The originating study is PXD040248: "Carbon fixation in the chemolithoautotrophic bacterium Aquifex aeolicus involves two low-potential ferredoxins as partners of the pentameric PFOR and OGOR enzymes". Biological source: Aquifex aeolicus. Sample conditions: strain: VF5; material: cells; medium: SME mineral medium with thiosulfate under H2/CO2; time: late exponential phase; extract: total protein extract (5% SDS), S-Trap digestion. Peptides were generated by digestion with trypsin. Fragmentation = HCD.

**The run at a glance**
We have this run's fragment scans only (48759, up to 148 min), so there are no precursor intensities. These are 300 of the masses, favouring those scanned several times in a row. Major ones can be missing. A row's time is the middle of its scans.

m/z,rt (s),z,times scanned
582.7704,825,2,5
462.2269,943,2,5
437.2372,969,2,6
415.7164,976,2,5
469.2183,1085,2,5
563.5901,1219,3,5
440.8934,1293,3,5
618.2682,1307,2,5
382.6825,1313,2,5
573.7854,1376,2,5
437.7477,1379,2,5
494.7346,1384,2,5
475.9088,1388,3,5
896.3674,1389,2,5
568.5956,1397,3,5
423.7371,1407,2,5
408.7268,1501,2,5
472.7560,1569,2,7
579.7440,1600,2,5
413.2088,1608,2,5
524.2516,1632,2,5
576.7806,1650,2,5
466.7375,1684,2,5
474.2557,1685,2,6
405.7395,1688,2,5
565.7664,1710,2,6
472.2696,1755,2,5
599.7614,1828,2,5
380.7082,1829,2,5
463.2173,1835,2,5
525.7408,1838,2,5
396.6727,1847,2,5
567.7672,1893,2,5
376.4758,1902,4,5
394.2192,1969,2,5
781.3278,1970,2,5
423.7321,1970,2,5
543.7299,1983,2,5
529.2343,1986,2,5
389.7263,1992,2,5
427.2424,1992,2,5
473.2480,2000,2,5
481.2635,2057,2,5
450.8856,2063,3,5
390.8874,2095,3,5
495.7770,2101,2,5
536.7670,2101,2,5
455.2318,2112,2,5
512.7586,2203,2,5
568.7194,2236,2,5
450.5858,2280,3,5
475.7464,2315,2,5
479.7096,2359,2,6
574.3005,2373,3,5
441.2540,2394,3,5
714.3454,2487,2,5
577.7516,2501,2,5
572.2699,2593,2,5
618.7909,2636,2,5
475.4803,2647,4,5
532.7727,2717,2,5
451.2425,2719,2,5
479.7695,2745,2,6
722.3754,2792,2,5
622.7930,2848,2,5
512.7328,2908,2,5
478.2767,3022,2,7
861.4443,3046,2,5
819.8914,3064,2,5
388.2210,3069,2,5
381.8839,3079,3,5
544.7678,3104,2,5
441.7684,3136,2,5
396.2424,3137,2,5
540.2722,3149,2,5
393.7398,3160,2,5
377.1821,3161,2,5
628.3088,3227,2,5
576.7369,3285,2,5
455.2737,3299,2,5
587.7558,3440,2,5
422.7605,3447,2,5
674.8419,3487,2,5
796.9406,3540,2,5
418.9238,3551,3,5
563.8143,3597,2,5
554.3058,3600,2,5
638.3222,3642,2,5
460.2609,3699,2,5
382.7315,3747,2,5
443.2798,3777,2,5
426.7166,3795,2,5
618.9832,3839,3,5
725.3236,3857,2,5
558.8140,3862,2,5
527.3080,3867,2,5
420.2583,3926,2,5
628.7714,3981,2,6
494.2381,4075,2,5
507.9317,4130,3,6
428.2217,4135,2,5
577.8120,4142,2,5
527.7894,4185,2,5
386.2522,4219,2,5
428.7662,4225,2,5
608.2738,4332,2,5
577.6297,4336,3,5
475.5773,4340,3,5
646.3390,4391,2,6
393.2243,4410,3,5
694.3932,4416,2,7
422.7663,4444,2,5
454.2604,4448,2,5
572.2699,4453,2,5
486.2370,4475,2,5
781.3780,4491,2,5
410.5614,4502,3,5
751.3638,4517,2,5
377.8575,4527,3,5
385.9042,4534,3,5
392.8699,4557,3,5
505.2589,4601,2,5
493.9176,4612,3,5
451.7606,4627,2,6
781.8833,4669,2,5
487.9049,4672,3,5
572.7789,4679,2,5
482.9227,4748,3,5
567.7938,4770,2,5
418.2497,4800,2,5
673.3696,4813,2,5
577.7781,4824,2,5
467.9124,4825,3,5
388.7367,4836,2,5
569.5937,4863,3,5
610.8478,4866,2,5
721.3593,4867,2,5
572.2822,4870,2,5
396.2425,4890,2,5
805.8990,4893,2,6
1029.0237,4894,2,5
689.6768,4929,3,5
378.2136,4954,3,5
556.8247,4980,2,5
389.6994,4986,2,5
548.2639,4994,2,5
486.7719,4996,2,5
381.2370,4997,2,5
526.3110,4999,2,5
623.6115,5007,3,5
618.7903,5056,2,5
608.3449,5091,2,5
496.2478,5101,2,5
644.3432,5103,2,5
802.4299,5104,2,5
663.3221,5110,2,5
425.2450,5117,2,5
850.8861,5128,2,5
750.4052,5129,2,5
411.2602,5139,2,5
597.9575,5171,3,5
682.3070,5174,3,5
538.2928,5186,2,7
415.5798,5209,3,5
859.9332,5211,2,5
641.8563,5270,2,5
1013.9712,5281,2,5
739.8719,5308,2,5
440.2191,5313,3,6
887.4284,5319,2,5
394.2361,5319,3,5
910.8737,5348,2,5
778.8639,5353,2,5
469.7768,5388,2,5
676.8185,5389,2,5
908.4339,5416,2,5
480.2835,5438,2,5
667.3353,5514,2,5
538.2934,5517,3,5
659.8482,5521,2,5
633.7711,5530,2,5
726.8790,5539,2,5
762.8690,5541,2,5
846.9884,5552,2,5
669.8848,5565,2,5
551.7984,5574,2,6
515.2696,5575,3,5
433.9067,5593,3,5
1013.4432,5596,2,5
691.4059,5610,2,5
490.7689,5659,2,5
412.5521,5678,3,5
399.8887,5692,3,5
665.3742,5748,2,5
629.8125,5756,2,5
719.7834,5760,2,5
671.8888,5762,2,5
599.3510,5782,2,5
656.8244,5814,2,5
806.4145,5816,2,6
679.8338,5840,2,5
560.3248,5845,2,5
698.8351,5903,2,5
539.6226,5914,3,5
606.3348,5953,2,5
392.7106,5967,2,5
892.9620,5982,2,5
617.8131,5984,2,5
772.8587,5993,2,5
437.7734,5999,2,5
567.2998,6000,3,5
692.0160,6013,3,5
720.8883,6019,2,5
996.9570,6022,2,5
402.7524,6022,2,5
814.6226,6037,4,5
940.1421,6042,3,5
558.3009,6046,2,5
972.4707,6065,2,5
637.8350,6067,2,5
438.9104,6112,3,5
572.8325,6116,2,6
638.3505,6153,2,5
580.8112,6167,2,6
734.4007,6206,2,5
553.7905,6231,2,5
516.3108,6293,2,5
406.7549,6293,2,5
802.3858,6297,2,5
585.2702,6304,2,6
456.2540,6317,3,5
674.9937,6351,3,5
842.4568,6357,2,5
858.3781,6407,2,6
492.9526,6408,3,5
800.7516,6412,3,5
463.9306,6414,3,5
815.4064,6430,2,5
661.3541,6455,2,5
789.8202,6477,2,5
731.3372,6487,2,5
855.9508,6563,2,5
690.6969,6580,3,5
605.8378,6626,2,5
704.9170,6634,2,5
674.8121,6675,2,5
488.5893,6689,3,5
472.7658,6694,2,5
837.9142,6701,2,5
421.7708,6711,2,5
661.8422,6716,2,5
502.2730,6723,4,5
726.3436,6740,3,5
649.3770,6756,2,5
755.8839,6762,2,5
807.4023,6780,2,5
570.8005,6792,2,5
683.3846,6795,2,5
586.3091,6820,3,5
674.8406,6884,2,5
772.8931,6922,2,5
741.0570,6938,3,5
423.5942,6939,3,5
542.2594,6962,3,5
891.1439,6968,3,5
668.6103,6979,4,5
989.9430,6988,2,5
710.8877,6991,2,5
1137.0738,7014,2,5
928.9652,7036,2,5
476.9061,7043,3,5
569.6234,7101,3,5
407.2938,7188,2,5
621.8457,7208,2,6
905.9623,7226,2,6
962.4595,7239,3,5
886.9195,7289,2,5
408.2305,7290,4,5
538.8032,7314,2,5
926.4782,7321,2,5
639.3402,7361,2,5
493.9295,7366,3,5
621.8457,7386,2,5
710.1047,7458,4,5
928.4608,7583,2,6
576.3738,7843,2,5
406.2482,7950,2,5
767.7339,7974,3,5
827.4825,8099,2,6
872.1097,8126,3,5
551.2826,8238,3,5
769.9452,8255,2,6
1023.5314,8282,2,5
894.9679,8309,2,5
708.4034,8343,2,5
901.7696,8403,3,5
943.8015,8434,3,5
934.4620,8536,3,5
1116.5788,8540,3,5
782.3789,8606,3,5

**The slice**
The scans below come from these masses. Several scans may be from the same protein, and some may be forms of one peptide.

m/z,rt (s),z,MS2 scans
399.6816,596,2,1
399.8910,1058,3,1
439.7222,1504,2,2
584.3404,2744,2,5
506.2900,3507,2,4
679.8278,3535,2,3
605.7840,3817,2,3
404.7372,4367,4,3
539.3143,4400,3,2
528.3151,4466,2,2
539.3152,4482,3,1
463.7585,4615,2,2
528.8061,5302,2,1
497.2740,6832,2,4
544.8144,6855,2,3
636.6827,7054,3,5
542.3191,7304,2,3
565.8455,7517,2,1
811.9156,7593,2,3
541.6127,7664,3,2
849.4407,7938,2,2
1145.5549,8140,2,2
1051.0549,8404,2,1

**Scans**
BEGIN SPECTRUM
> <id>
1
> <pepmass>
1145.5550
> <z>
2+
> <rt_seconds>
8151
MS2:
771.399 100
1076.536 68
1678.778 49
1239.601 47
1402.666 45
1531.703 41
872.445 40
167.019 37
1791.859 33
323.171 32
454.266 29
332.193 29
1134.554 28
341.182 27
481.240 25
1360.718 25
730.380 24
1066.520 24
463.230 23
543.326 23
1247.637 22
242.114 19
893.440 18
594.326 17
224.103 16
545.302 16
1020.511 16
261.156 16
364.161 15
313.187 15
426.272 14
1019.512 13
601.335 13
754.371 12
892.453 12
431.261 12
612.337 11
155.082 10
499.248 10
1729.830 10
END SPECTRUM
Fragment ions: 261.156 y(2) | 332.193 y(3) | 431.261 y(4) | 545.302 y(5) | 771.399 y(7) | 872.445 y(8) | 1019.512 y(9) | 1076.536 y(10) | 1239.601 y(11) | 1402.666 y(12) | 1531.703 y(13) | 1678.778 y(14) | 1791.859 y(15) | 1066.520 y(19)++ | 499.248 b(6) | 612.337 b(7) | 754.371 y(7)-NH3 | 481.240 b(6)-H2O | 594.326 b(7)-H2O | 155.082 internal-PG | 224.103 internal-PGS-H2O | 242.114 internal-PGS | 341.182 internal-PGSV | 454.266 internal-PGSVL | 601.335 internal-PGSVLF | 1020.511 y(9) 13C
Best hit: SAPGSVLFEYYGFTPENVANK (confidence 99%)
Protein: Transketolase (tkt, O67642)

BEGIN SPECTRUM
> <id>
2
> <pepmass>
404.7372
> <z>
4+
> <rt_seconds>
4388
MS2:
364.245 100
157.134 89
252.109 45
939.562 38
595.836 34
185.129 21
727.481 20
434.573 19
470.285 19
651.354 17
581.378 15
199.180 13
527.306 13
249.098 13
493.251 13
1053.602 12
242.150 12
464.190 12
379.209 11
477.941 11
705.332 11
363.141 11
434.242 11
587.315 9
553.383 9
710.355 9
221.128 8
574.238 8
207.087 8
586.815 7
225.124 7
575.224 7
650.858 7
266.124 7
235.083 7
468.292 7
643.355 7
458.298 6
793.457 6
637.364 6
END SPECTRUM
Fragment ions: 458.298 y(4) | 727.481 y(6) | 364.245 y(6)++ | 939.562 y(8) | 470.285 y(8)++ | 1053.602 y(9) | 527.306 y(9)++ | 595.836 y(10)++ | 477.941 y(12)+++ | 185.129 b(2) | 650.858 y(11)-H2O++ | 651.354 y(11)-NH3++ | 157.134 a(2) | 242.150 internal-LQ | 252.109 internal-HN | 266.124 internal-QH | 379.209 internal-LQH | 464.190 internal-HNPD | 468.292 internal-LRPT | 493.251 internal-LQHN
Best hit: ALLQHNPDLRPTLK (confidence 90%)
Protein: Small ribosomal subunit protein uS9 (rpsI, O67723)

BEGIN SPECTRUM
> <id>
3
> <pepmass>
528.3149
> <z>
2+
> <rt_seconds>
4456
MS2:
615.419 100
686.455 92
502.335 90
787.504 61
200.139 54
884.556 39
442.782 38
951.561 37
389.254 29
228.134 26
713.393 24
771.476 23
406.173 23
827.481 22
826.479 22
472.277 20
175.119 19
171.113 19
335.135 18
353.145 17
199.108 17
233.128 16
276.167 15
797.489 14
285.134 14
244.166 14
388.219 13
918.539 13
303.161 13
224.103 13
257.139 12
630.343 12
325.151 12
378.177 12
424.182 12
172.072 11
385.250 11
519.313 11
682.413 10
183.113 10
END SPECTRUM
Fragment ions: 175.119 y(1) | 276.167 y(2) | 389.254 y(3) | 502.335 y(4) | 615.419 y(5) | 686.455 y(6) | 787.504 y(7) | 884.556 y(8) | 442.782 y(8)++ | 172.072 b(2) | 385.250 y(7)-H2O++ | 353.145 b(4)-NH3 | 424.182 b(5)-NH3 | 519.313 p-H2O++ | 171.113 internal-PT-CO | 199.108 internal-PT
Best hit: NGPTAIILTR (confidence 99%)
Protein: Transketolase (tkt, O67642)

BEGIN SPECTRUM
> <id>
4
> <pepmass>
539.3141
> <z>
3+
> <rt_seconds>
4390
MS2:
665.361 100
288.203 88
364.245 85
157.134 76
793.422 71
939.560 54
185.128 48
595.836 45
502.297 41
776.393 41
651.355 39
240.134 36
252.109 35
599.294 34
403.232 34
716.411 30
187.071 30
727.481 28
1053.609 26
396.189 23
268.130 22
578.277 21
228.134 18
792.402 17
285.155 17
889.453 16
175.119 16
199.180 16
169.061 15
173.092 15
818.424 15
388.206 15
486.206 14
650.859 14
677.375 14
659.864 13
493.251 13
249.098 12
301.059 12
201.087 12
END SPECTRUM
The same neutral mass as scan 2, in a different charge state and at about the same time. Recurring here: that scan's b(2), y(6), y(6)++, y(8), y(9) and y(10)++.
Fragment ions: 727.481 y(6) | 364.245 y(6)++ | 939.560 y(8) | 1053.609 y(9) | 595.836 y(10)++ | 659.864 y(11)++ | 716.411 y(12)++ | 185.128 b(2) | 677.375 b(6) | 889.453 b(8) | 650.859 y(11)-H2O++ | 651.355 y(11)-NH3++ | 157.134 a(2) | 493.251 internal-LQHN
Best hit: ALLQHNPDLRPTLK (confidence 90%)
Protein: Small ribosomal subunit protein uS9 (rpsI, O67723)
Likely interfering peptide: EGVQYVDLR/2 at m/z 539.78, with 175.119 y(1) | 187.071 b(2) | 288.203 y(2) | 403.232 y(3) | 502.297 y(4) | 665.361 y(5) | 793.422 y(6)

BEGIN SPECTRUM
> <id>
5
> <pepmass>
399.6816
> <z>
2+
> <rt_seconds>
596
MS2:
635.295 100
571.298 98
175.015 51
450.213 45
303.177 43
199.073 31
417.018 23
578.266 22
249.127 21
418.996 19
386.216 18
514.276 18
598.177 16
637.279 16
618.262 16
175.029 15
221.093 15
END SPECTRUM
Fragment ions: 303.177 y(3) | 450.213 y(4) | 578.266 y(5) | 635.295 y(6) | 221.093 b(2) | 386.216 y(4)-CH4SO | 514.276 y(5)-CH4SO | 571.298 y(6)-CH4SO | 618.262 y(6)-NH3
Best hit: YGQM[Oxidation]GAR (confidence 99%)
Protein: Small ribosomal subunit protein uS9 (rpsI, O67723)

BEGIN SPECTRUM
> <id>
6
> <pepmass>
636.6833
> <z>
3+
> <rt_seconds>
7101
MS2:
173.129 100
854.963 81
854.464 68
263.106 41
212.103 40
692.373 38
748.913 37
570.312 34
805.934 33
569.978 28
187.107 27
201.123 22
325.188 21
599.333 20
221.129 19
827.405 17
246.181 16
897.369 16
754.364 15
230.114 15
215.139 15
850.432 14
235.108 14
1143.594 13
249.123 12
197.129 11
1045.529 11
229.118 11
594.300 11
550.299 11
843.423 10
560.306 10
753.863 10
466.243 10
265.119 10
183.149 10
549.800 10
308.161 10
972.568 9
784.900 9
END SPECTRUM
Fragment ions: 246.181 y(2) | 560.306 y(5) | 843.423 y(8) | 549.800 y(10)++ | 599.333 y(11)++ | 692.373 y(12)++ | 748.913 y(13)++ | 805.934 y(14)++ | 854.464 y(15)++ | 569.978 y(15)+++ | 201.123 b(2) | 173.129 a(2) | 212.103 internal-PN | 229.118 internal-EV | 325.188 internal-IPN | 550.299 y(10)++ 13C | 570.312 y(15)+++ 13C | 854.963 y(15)++ 13C
Best hit: SIPNLWVVRPADANEVK (confidence 99%)
Protein: Transketolase (tkt, O67642)

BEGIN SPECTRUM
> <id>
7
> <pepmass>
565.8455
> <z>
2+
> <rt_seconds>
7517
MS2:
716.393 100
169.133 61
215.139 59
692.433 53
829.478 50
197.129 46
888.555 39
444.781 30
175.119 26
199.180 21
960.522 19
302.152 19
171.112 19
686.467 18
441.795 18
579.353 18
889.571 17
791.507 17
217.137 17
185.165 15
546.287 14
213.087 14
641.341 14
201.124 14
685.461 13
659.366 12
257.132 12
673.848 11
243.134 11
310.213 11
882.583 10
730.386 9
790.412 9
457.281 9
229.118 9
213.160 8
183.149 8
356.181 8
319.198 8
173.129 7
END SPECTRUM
Fragment ions: 319.198 y(3) | 579.353 y(5) | 692.433 y(6) | 791.507 y(7) | 888.555 y(8) | 444.781 y(8)++ | 243.134 b(2) | 201.124 y(2)-NH3 | 215.139 a(2) | 310.213 internal-IPV | 457.281 internal-PVIF
Best hit: EIPVIFITAK (confidence 99%)
Protein: Transcriptional regulator (PhoB-like) (phoB, O66657)

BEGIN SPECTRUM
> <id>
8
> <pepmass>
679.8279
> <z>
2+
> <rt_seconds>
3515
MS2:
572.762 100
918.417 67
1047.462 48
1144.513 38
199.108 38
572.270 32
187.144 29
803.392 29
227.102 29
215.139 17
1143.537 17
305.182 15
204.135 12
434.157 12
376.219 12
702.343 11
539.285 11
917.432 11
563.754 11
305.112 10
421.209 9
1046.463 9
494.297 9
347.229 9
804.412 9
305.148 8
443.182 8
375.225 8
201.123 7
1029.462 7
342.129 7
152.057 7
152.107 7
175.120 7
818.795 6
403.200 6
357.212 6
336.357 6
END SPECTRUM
Fragment ions: 204.135 y(2) | 305.182 y(3) | 376.219 y(4) | 539.285 y(5) | 702.343 y(6) | 803.392 y(7) | 918.417 y(8) | 1047.462 y(9) | 1144.513 y(10) | 572.762 y(10)++ | 215.139 b(2) | 1029.462 y(9)-H2O | 563.754 y(10)-H2O++ | 187.144 a(2) | 199.108 internal-TP | 227.102 internal-PE | 342.129 internal-PEN[Deamidated]
Best hit: LTPEN[Deamidated]TYYATGK (confidence 98%)
Protein: Small ribosomal subunit protein uS9 (rpsI, O67723)

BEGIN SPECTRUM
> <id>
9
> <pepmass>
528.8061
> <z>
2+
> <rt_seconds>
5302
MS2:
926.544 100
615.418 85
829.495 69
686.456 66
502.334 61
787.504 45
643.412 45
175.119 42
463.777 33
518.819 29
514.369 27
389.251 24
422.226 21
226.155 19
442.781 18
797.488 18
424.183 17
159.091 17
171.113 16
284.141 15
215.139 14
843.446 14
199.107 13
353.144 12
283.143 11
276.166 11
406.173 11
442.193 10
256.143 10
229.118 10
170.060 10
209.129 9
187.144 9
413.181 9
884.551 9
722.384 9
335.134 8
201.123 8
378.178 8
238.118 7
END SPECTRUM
Relative to scan 3, this peptide measures about 0.98 Da heavier. Recurring here: that scan's y(2), y(3), y(4), y(5), y(6), y(7), y(8) and y(8)++.
Fragment ions: 175.119 y(1) | 276.166 y(2) | 389.251 y(3) | 502.334 y(4) | 615.418 y(5) | 686.456 y(6) | 787.504 y(7) | 884.551 y(8) | 442.781 y(8)++ | 442.193 b(5) | 353.144 b(4)-H2O | 424.183 b(5)-H2O | 171.113 internal-PT-CO | 187.144 internal-LT-CO | 199.107 internal-PT | 215.139 internal-LT
Best hit: N[Deamidated]GPTAIILTR (confidence 98%)
Protein: Transketolase (tkt, O67642)

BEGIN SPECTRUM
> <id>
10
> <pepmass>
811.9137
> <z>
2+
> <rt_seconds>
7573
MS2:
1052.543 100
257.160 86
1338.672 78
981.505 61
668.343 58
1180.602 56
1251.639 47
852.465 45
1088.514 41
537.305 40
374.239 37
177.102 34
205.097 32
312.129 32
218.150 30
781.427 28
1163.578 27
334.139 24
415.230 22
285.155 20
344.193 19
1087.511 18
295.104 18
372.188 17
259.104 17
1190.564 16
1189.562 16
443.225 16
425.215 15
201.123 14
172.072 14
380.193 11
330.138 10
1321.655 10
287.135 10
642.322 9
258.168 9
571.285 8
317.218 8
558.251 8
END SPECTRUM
Fragment ions: 218.150 y(2) | 317.218 y(3) | 374.239 y(4) | 537.305 y(5) | 668.343 y(6) | 781.427 y(7) | 852.465 y(8) | 981.505 y(9) | 1052.543 y(10) | 1180.602 y(11) | 1251.639 y(12) | 1338.672 y(13) | 172.072 b(3) | 285.155 b(4) | 372.188 b(5) | 443.225 b(6) | 571.285 b(7) | 642.322 b(8) | 201.123 y(2)-NH3 | 1163.578 y(11)-NH3 | 1321.655 y(13)-NH3 | 425.215 b(6)-H2O | 257.160 a(4) | 344.193 a(5) | 415.230 a(6) | 287.135 internal-SAQ
Best hit: GGGISAQAEAIMYGVAK (confidence 99%)
Protein: Small ribosomal subunit protein uS9 (rpsI, O67723)

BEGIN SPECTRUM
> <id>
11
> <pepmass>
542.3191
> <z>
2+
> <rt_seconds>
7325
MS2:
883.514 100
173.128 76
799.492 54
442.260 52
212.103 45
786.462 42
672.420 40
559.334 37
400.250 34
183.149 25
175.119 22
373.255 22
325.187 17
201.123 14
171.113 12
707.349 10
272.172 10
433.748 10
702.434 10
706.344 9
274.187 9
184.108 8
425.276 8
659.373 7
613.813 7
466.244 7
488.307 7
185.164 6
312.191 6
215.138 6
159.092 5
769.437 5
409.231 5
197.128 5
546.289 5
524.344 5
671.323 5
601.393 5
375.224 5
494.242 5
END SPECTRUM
Fragment ions: 175.119 y(1) | 274.187 y(2) | 373.255 y(3) | 559.334 y(4) | 672.420 y(5) | 786.462 y(6) | 883.514 y(7) | 442.260 y(7)++ | 201.123 b(2) | 769.437 y(6)-NH3 | 433.748 y(7)-NH3++ | 173.128 a(2) | 184.108 internal-PN-CO | 212.103 internal-PN | 325.187 internal-IPN | 159.092 immonium W
Best hit: SIPNLWVVR (confidence 99%)
Protein: Transketolase (tkt, O67642)

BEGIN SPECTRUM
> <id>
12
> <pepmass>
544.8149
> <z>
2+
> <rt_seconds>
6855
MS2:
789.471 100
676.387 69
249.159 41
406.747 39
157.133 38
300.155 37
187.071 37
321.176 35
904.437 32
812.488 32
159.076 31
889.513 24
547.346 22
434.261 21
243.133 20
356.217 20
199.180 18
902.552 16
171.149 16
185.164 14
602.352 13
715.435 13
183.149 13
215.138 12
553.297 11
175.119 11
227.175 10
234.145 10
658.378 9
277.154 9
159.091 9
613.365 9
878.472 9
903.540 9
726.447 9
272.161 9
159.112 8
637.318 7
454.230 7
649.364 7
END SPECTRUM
Fragment ions: 234.145 y(2) | 321.176 y(3) | 434.261 y(4) | 547.346 y(5) | 676.387 y(6) | 789.471 y(7) | 902.552 y(8) | 187.071 b(2) | 300.155 b(3) | 658.378 y(6)-H2O | 159.076 a(2) | 272.161 a(3) | 199.180 internal-II-CO | 215.138 internal-IE-CO | 227.175 internal-II | 243.133 internal-IE | 356.217 internal-IIE
Best hit: DAIIEIISSK (confidence 99%)
Protein: Flagellar protein FliL (fliL, O67712)

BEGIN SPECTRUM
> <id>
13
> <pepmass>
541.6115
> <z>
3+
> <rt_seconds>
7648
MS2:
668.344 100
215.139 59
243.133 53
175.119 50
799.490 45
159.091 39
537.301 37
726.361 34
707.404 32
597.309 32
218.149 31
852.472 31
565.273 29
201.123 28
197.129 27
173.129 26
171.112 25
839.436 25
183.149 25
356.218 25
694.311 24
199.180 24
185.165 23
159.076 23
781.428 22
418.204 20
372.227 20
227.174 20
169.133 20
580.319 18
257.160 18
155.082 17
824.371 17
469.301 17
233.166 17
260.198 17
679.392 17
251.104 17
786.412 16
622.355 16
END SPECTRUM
Same neutral mass as scan 10, in a different charge state. Shared peaks include scan 10's y(2), y(5), y(6), y(7) and y(8).
Fragment ions: 218.149 y(2) | 537.301 y(5) | 668.344 y(6) | 781.428 y(7) | 852.472 y(8) | 201.123 y(2)-NH3
Best hit: GGGISAQAEAIMYGVAK (confidence 90%)
Protein: Small ribosomal subunit protein uS9 (rpsI, O67723)
Likely interfering peptide: IELLISEEEFNER/3 at m/z 540.94, with 175.119 y(1) | 243.133 b(2) | 356.218 b(3) | 418.204 y(3) | 469.301 b(4) | 565.273 y(4) | 694.311 y(5)

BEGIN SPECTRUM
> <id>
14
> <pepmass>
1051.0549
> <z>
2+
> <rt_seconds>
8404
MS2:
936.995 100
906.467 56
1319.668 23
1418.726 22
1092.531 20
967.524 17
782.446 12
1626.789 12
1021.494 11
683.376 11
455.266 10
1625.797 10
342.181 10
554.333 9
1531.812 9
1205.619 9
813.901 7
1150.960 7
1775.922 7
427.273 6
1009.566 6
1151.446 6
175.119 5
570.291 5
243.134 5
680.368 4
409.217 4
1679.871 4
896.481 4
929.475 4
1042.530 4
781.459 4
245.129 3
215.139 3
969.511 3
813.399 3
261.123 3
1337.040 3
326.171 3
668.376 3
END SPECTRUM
Fragment ions: 175.119 y(1) | 409.217 y(3) | 680.368 y(6) | 906.467 y(8) | 1021.494 y(9) | 1092.531 y(10) | 1205.619 y(11) | 1319.668 y(12) | 1418.726 y(13) | 1531.812 y(14) | 1775.922 y(16) | 936.995 y(17)++ | 326.171 b(3) | 570.291 b(5) | 683.376 b(6) | 782.446 b(7) | 896.481 b(8) | 1009.566 b(9) | 1042.530 p-NH3++ | 245.129 internal-PF | 342.181 internal-PPF | 455.266 internal-PPFI | 554.333 internal-PPFIV | 668.376 internal-PPFIVN
Best hit: LDPPFIVNLADPEATVYAR (confidence 99%)
Protein: Flagellar protein FliL (fliL, O67712)

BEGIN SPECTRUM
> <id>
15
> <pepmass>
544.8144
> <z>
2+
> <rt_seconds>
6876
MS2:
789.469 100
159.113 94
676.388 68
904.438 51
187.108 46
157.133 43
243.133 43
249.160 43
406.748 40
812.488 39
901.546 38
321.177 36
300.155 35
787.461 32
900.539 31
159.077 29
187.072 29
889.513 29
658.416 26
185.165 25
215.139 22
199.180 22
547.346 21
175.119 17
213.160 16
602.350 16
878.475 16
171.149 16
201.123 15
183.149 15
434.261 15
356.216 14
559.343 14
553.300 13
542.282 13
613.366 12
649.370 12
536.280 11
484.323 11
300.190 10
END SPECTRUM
Same precursor as scan 12 and at about the same time. Recurring here: scan 12's b(2), b(3), y(3), y(4), y(5), y(6) and y(7).
Fragment ions: 321.177 y(3) | 434.261 y(4) | 547.346 y(5) | 676.388 y(6) | 789.469 y(7) | 187.072 b(2) | 300.155 b(3) | 542.282 b(5) | 159.077 a(2) | 356.216 internal-IIE
Best hit: DAIIEIISSK (confidence 99%)
Protein: Flagellar protein FliL (fliL, O67712)

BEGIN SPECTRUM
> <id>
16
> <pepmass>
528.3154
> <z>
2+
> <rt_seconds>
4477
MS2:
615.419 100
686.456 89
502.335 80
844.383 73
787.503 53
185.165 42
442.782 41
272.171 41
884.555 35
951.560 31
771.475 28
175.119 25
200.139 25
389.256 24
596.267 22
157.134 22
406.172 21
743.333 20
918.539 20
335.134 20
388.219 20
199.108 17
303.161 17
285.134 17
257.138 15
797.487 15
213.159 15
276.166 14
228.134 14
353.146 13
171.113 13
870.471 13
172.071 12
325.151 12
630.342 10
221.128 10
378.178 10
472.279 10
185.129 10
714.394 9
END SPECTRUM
Same precursor as scan 3 and at about the same time. Recurring here: that scan's y(1), y(2), y(4), y(5), y(6), y(7), y(8) and y(8)++.
Fragment ions: 175.119 y(1) | 276.166 y(2) | 502.335 y(4) | 615.419 y(5) | 686.456 y(6) | 787.503 y(7) | 884.555 y(8) | 442.782 y(8)++ | 172.071 b(2) | 353.146 b(4)-NH3 | 157.134 internal-AI-CO | 171.113 internal-PT-CO | 185.129 internal-AI | 199.108 internal-PT
Best hit: NGPTAIILTR (confidence 99%)
Protein: Transketolase (tkt, O67642)

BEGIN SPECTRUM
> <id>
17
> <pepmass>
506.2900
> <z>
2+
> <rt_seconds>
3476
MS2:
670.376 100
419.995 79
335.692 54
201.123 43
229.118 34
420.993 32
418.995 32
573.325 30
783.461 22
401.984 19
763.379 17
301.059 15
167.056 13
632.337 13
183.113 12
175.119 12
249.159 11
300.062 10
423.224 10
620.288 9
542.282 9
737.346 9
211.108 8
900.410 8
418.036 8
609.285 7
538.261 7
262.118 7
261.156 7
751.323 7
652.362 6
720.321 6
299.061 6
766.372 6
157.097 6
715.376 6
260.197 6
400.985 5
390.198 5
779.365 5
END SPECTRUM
Fragment ions: 573.325 y(5) | 670.376 y(6) | 335.692 y(6)++ | 783.461 y(7) | 229.118 b(2) | 652.362 y(6)-H2O | 211.108 b(2)-H2O | 201.123 a(2) | 423.224 internal-PPEV
Best hit: EVLPPEVTK (confidence 90%)
Protein: Transketolase (tkt, O67642)

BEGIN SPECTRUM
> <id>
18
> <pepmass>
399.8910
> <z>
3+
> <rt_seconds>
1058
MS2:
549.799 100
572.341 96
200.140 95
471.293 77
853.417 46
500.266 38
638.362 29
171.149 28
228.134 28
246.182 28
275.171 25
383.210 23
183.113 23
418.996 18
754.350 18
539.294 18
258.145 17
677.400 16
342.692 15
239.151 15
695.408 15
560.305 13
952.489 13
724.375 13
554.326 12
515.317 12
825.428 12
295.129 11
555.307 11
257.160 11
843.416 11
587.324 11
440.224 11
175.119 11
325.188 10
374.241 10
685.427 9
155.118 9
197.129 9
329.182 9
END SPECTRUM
Compared with scan 6, this peptide measures about 710.38 Da lighter. The peaks in common include scan 6's y(2), y(5), y(8) and y(10)++.
Fragment ions: 246.182 y(2) | 560.305 y(5) | 843.416 y(8) | 500.266 y(9)++ | 549.799 y(10)++ | 638.362 b(6) | 952.489 b(9) | 171.149 a(2) | 440.224 internal-RPAD
Best hit: VVRPADANEVK (confidence 99%)
Protein: Transketolase (tkt, O67642)

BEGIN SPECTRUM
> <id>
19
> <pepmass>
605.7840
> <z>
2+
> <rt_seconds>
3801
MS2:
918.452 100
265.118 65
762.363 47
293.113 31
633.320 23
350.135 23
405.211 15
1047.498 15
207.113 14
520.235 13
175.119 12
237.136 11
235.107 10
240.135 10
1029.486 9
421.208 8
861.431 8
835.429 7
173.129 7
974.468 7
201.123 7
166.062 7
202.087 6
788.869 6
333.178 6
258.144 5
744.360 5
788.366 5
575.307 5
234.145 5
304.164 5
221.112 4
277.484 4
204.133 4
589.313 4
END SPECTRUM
Fragment ions: 175.119 y(1) | 304.164 y(2) | 405.211 y(3) | 520.235 y(4) | 633.320 y(5) | 762.363 y(6) | 861.431 y(7) | 918.452 y(8) | 1047.498 y(9) | 293.113 b(2) | 350.135 b(3) | 1029.486 y(9)-H2O | 265.118 a(2)
Best hit: YEGVELDTER (confidence 99%)
Protein: Transcriptional regulator (PhoB-like) (phoB, O66657)

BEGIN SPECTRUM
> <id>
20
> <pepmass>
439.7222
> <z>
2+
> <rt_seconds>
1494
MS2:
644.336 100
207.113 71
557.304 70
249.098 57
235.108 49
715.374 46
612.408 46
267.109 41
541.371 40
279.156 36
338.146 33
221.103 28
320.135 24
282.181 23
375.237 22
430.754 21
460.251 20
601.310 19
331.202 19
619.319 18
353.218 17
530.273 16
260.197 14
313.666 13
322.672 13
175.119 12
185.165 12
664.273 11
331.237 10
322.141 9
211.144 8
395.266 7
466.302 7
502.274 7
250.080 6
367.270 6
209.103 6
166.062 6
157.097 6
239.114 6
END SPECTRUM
Fragment ions: 175.119 y(1) | 460.251 y(4) | 557.304 y(5) | 279.156 y(5)++ | 644.336 y(6) | 322.672 y(6)++ | 715.374 y(7) | 235.108 b(2) | 322.141 b(3) | 313.666 y(6)-H2O++ | 207.113 a(2) | 157.097 internal-GV
Best hit: YASPEGVR (confidence 99%)
Protein: Transketolase (tkt, O67642)
Likely interfering peptide: EHAPIAIK/2 at m/z 439.76, with 260.197 y(2) | 267.109 b(2) | 338.146 b(3) | 541.371 y(5) | 612.408 y(6) | 619.319 b(6)

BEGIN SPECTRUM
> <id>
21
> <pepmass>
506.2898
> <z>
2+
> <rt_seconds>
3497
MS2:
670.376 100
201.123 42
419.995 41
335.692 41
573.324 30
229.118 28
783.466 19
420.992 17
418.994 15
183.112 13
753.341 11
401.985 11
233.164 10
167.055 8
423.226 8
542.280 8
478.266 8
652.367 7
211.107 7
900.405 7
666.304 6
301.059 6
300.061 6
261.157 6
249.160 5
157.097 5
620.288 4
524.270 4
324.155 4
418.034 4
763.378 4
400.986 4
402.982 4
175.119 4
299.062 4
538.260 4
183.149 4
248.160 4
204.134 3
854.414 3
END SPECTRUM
Same precursor as scan 17 and at about the same time. Recurring here: that scan's b(2), y(5), y(6), y(6)++ and y(7).
Fragment ions: 248.160 y(2) | 573.324 y(5) | 670.376 y(6) | 335.692 y(6)++ | 783.466 y(7) | 229.118 b(2) | 652.367 y(6)-H2O | 211.107 b(2)-H2O | 201.123 a(2) | 324.155 internal-PPE | 423.226 internal-PPEV | 524.270 internal-PPEVT
Best hit: EVLPPEVTK (confidence 99%)
Protein: Transketolase (tkt, O67642)

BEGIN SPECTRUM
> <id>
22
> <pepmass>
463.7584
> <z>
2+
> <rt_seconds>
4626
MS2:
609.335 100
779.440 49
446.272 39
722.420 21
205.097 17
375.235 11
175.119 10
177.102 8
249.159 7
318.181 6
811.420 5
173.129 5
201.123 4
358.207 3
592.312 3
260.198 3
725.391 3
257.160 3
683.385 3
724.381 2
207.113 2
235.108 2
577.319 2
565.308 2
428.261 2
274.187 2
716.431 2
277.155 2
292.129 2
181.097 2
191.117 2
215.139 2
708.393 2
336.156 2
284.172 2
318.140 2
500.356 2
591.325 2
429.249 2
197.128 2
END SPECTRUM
Fragment ions: 175.119 y(1) | 274.187 y(2) | 375.235 y(3) | 446.272 y(4) | 609.335 y(5) | 722.420 y(6) | 779.440 y(7) | 205.097 b(2) | 318.181 b(3) | 257.160 y(2)-NH3 | 358.207 y(3)-NH3 | 428.261 y(4)-H2O | 429.249 y(4)-NH3 | 591.325 y(5)-H2O | 592.312 y(5)-NH3 | 177.102 a(2) | 173.129 internal-TV-CO | 201.123 internal-TV | 207.113 internal-YA-CO | 235.108 internal-YA | 249.159 internal-IY-CO | 277.155 internal-IY | 336.156 internal-YAT
Best hit: FGIYATVR (confidence 99%)
Protein: Small ribosomal subunit protein uS9 (rpsI, O67723)

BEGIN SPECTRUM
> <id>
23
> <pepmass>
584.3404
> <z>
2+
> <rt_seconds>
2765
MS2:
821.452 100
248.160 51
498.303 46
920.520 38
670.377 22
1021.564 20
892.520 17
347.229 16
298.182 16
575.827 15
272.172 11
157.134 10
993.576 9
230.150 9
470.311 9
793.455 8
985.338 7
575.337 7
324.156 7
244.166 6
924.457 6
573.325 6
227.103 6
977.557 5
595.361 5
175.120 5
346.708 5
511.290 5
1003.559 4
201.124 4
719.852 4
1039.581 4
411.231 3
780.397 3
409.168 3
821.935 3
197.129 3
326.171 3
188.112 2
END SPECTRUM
Relative to scan 21, the neutral mass is about 156.10 Da heavier. Recurring here: that scan's y(2), y(5) and y(6).
Fragment ions: 248.160 y(2) | 347.229 y(3) | 573.325 y(5) | 670.377 y(6) | 498.303 b(4) | 595.361 b(5) | 298.182 b(5)++ | 346.708 b(6)++ | 821.452 b(7) | 411.231 b(7)++ | 920.520 b(8) | 1021.564 b(9) | 511.290 b(9)++ | 230.150 y(2)-H2O | 1003.559 b(9)-H2O | 470.311 a(4) | 793.455 a(7) | 892.520 a(8) | 993.576 a(9) | 575.337 p-H2O++ | 575.827 p-NH3++ | 201.124 internal-VT | 227.103 internal-PE | 324.156 internal-PPE | 326.171 internal-PEV
Best hit: REVLPPEVTK (confidence 99%)
Protein: Transketolase (tkt, O67642)

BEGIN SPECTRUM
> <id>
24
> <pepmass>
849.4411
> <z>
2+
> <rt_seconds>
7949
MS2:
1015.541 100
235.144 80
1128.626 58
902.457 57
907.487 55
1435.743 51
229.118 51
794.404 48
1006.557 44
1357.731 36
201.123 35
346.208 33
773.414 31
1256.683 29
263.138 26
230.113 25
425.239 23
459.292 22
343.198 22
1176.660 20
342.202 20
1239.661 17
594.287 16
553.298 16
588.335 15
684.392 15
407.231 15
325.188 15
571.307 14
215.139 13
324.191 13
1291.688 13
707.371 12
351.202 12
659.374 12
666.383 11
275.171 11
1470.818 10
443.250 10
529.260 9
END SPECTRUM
Fragment ions: 351.202 y(3) | 594.287 y(5) | 707.371 y(6) | 794.404 y(7) | 907.487 y(8) | 1006.557 y(9) | 1176.660 y(11) | 1291.688 y(12) | 1435.743 y(14) | 263.138 b(2) | 235.144 a(2)
Best hit: YVGSDGLVISLNEFGK (confidence 99%)
Protein: Transketolase (tkt, O67642)

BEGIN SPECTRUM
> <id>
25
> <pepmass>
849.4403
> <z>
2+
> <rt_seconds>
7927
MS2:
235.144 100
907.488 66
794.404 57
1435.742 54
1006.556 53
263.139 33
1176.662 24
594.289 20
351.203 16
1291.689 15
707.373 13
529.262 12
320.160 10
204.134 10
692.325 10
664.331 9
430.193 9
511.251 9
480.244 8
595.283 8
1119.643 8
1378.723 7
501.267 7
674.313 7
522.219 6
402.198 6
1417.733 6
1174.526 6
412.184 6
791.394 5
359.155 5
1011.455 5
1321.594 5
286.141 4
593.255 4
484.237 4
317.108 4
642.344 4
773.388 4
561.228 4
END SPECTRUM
The same precursor as scan 24 and at about the same time. The peaks in common include scan 24's y(5), y(6), y(7), y(8), y(9), y(11), y(12) and y(14).
Fragment ions: 204.134 y(2) | 351.203 y(3) | 480.244 y(4) | 594.289 y(5) | 707.373 y(6) | 794.404 y(7) | 907.488 y(8) | 1006.556 y(9) | 1119.643 y(10) | 1176.662 y(11) | 1291.689 y(12) | 1378.723 y(13) | 1435.742 y(14) | 263.139 b(2) | 320.160 b(3) | 522.219 b(5) | 692.325 b(7) | 791.394 b(8) | 1417.733 y(14)-H2O | 561.228 b(6)-H2O | 674.313 b(7)-H2O | 773.388 b(8)-H2O | 235.144 a(2) | 664.331 a(7) | 286.141 internal-DGL | 317.108 internal-GSDG | 359.155 internal-VGSD
Best hit: YVGSDGLVISLNEFGK (confidence 99%)
Protein: Transketolase (tkt, O67642)

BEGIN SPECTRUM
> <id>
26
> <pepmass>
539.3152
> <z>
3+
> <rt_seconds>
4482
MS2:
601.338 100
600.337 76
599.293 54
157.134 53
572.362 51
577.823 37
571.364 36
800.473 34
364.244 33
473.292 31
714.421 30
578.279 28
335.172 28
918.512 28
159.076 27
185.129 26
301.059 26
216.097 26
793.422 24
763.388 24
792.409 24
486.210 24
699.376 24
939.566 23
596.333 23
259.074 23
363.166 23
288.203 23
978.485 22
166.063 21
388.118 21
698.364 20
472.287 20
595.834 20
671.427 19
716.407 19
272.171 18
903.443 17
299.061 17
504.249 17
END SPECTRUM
The same precursor as scan 4, but 2 min later. Recurring here: that scan's b(2), y(6)++, y(8), y(10)++ and y(12)++.
Fragment ions: 364.244 y(6)++ | 939.566 y(8) | 595.834 y(10)++ | 716.407 y(12)++ | 185.129 b(2) | 157.134 a(2) | 596.333 y(10)++ 13C
Best hit: ALLQHNPDLRPTLK (confidence 90%)
Protein: Small ribosomal subunit protein uS9 (rpsI, O67723)
Likely interfering peptide: HAGGYLVQTLGGTSEK/3 at m/z 539.95, with 486.210 b(5) | 578.279 y(6) | 599.293 b(6) | 698.364 b(7) | 792.409 y(8)

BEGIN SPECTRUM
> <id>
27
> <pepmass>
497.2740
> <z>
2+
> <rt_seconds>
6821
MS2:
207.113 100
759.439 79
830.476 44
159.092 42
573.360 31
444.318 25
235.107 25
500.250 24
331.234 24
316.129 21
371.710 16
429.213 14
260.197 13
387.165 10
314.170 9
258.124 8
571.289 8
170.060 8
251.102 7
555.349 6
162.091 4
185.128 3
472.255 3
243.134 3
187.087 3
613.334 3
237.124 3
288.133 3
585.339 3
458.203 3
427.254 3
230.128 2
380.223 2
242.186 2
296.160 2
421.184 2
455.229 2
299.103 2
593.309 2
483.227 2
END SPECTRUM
Fragment ions: 260.197 y(2) | 331.234 y(3) | 444.318 y(4) | 573.360 y(5) | 759.439 y(6) | 380.223 y(6)++ | 830.476 y(7) | 235.107 b(2) | 421.184 b(3) | 242.186 y(2)-H2O | 555.349 y(5)-H2O | 371.710 y(6)-NH3++ | 207.113 a(2) | 185.128 internal-IA | 230.128 internal-AW-CO | 243.134 internal-EI | 258.124 internal-AW | 288.133 internal-WE-CO | 296.160 internal-EIA-H2O | 314.170 internal-EIA | 316.129 internal-WE | 387.165 internal-AWE | 427.254 internal-EIAL | 429.213 internal-WEI | 500.250 internal-AWEI | 159.092 immonium W
Best hit: YAWEIALK (confidence 99%)
Protein: Transketolase (tkt, O67642)

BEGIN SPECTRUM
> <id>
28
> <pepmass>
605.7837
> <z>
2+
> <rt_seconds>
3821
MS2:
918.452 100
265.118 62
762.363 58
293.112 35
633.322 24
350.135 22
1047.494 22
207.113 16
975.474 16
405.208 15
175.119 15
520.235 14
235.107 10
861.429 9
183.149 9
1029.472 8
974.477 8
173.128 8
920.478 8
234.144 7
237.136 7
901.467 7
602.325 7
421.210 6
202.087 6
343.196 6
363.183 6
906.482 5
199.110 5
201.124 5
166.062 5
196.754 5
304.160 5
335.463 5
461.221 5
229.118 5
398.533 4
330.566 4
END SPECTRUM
The same precursor as scan 19 and at about the same time. The peaks in common include scan 19's y(2), y(3), y(4), y(5), y(6), y(7), y(8) and y(9).
Fragment ions: 175.119 y(1) | 304.160 y(2) | 405.208 y(3) | 520.235 y(4) | 633.322 y(5) | 762.363 y(6) | 861.429 y(7) | 918.452 y(8) | 1047.494 y(9) | 293.112 b(2) | 350.135 b(3) | 265.118 a(2) | 201.124 internal-VE-CO | 229.118 internal-VE
Best hit: YEGVELDTER (confidence 99%)
Protein: Transcriptional regulator (PhoB-like) (phoB, O66657)

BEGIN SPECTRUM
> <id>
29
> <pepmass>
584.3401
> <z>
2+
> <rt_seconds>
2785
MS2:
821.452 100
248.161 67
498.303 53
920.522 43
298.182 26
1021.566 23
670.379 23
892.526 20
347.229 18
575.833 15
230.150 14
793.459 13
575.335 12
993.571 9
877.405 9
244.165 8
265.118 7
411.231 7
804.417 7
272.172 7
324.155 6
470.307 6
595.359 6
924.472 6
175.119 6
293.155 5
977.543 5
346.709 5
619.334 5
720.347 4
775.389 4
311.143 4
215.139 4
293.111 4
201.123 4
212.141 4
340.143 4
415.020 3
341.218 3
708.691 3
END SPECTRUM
The same precursor as scan 23 and at about the same time. Recurring here: scan 23's b(6)++, b(7), b(7)++, b(8), b(9), y(2), y(3) and y(6).
Fragment ions: 248.161 y(2) | 347.229 y(3) | 670.379 y(6) | 498.303 b(4) | 595.359 b(5) | 298.182 b(5)++ | 346.709 b(6)++ | 821.452 b(7) | 411.231 b(7)++ | 920.522 b(8) | 1021.566 b(9) | 230.150 y(2)-H2O | 993.571 y(9)-H2O | 804.417 b(7)-NH3 | 470.307 a(4) | 793.459 a(7) | 892.526 a(8) | 575.335 p-H2O++ | 575.833 p-NH3++ | 201.123 internal-VT | 324.155 internal-PPE
Best hit: REVLPPEVTK (confidence 99%)
Protein: Transketolase (tkt, O67642)

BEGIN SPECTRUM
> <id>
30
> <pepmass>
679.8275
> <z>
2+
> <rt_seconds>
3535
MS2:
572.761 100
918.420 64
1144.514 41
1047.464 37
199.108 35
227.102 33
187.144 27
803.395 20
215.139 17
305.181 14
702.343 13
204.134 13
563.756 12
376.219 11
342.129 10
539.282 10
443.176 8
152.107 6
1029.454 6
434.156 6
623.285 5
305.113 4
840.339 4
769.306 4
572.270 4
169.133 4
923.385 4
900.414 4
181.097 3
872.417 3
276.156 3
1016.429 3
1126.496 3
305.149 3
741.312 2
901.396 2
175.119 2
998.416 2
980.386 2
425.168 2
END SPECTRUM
Same precursor as scan 8 and at about the same time. Shared peaks include that scan's y(4), y(5), y(6), y(7), y(8), y(9), y(10) and y(10)++.
Fragment ions: 204.134 y(2) | 305.181 y(3) | 376.219 y(4) | 539.282 y(5) | 702.343 y(6) | 803.395 y(7) | 918.420 y(8) | 1047.464 y(9) | 1144.514 y(10) | 572.761 y(10)++ | 623.285 y(11)++ | 215.139 b(2) | 900.414 y(8)-H2O | 901.396 y(8)-NH3 | 1029.454 y(9)-H2O | 1126.496 y(10)-H2O | 563.756 y(10)-H2O++ | 187.144 a(2) | 181.097 internal-TP-H2O | 199.108 internal-TP | 227.102 internal-PE | 342.129 internal-PEN[Deamidated] | 443.176 internal-TPEN[Deamidated] | 769.306 internal-PEN[Deamidated]TYY
Best hit: LTPEN[Deamidated]TYYATGK (confidence 99%)
Protein: Small ribosomal subunit protein uS9 (rpsI, O67723)

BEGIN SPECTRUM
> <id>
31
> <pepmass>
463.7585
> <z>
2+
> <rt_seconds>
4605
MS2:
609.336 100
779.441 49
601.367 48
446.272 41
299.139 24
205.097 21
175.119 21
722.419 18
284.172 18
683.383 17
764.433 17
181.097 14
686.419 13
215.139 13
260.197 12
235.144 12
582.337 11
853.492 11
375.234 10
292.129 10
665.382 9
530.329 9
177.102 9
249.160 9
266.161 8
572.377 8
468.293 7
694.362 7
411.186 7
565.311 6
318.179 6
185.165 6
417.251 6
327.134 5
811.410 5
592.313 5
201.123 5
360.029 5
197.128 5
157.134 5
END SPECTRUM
Same precursor as scan 22 and at about the same time. The peaks in common include scan 22's b(2), b(3), y(1), y(3), y(4), y(5), y(6) and y(7).
Fragment ions: 175.119 y(1) | 375.234 y(3) | 446.272 y(4) | 609.336 y(5) | 722.419 y(6) | 779.441 y(7) | 205.097 b(2) | 318.179 b(3) | 592.313 y(5)-NH3 | 177.102 a(2) | 201.123 internal-TV
Best hit: FGIYATVR (confidence 99%)
Protein: Small ribosomal subunit protein uS9 (rpsI, O67723)

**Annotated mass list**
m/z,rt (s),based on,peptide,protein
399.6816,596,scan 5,YGQM[Oxidation]GAR,rpsI
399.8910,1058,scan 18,VVRPADANEVK,tkt
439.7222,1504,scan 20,YASPEGVR,tkt
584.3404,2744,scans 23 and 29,REVLPPEVTK,tkt
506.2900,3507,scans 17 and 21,EVLPPEVTK,tkt
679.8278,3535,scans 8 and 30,LTPEN[Deamidated]TYYATGK,rpsI
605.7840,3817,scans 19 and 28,YEGVELDTER,phoB
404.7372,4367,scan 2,ALLQHNPDLRPTLK,rpsI
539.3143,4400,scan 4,ALLQHNPDLRPTLK,rpsI
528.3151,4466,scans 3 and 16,NGPTAIILTR,tkt
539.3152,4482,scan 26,ALLQHNPDLRPTLK,rpsI
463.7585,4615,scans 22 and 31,FGIYATVR,rpsI
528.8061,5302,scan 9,N[Deamidated]GPTAIILTR,tkt
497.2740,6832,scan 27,YAWEIALK,tkt
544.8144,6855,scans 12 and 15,DAIIEIISSK,fliL
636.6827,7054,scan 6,SIPNLWVVRPADANEVK,tkt
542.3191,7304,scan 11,SIPNLWVVR,tkt
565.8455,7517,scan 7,EIPVIFITAK,phoB
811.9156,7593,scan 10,GGGISAQAEAIMYGVAK,rpsI
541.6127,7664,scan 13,GGGISAQAEAIMYGVAK,rpsI
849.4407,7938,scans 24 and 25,YVGSDGLVISLNEFGK,tkt
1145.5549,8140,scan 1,SAPGSVLFEYYGFTPENVANK,tkt
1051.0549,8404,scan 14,LDPPFIVNLADPEATVYAR,fliL

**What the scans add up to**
- Scans 1, 3, 6, 9, 11, 16, 17, 18, 20, 21, 23, 24, 25, 27 and 29: 10 peptides of Transketolase (tkt, O67642). These scans cover residues 507-531, 534-543, 554-561, 622-631 and 646-682 of its 689 residues.
- Scans 2, 4, 5, 8, 10, 13, 22, 26, 30 and 31: 5 peptides of Small ribosomal subunit protein uS9 (rpsI, O67723). These scans cover residues 10-21, 78-116 and 133-139 of its 147 residues.
- Scans 7, 19 and 28: 2 peptides of Transcriptional regulator (PhoB-like) (phoB, O66657). These scans cover residues 79-88 and 137-146 of its 228 residues.
- Scans 12, 14 and 15: 2 peptides of Flagellar protein FliL (fliL, O67712). These scans cover residues 65-83 and 108-117 of its 161 residues.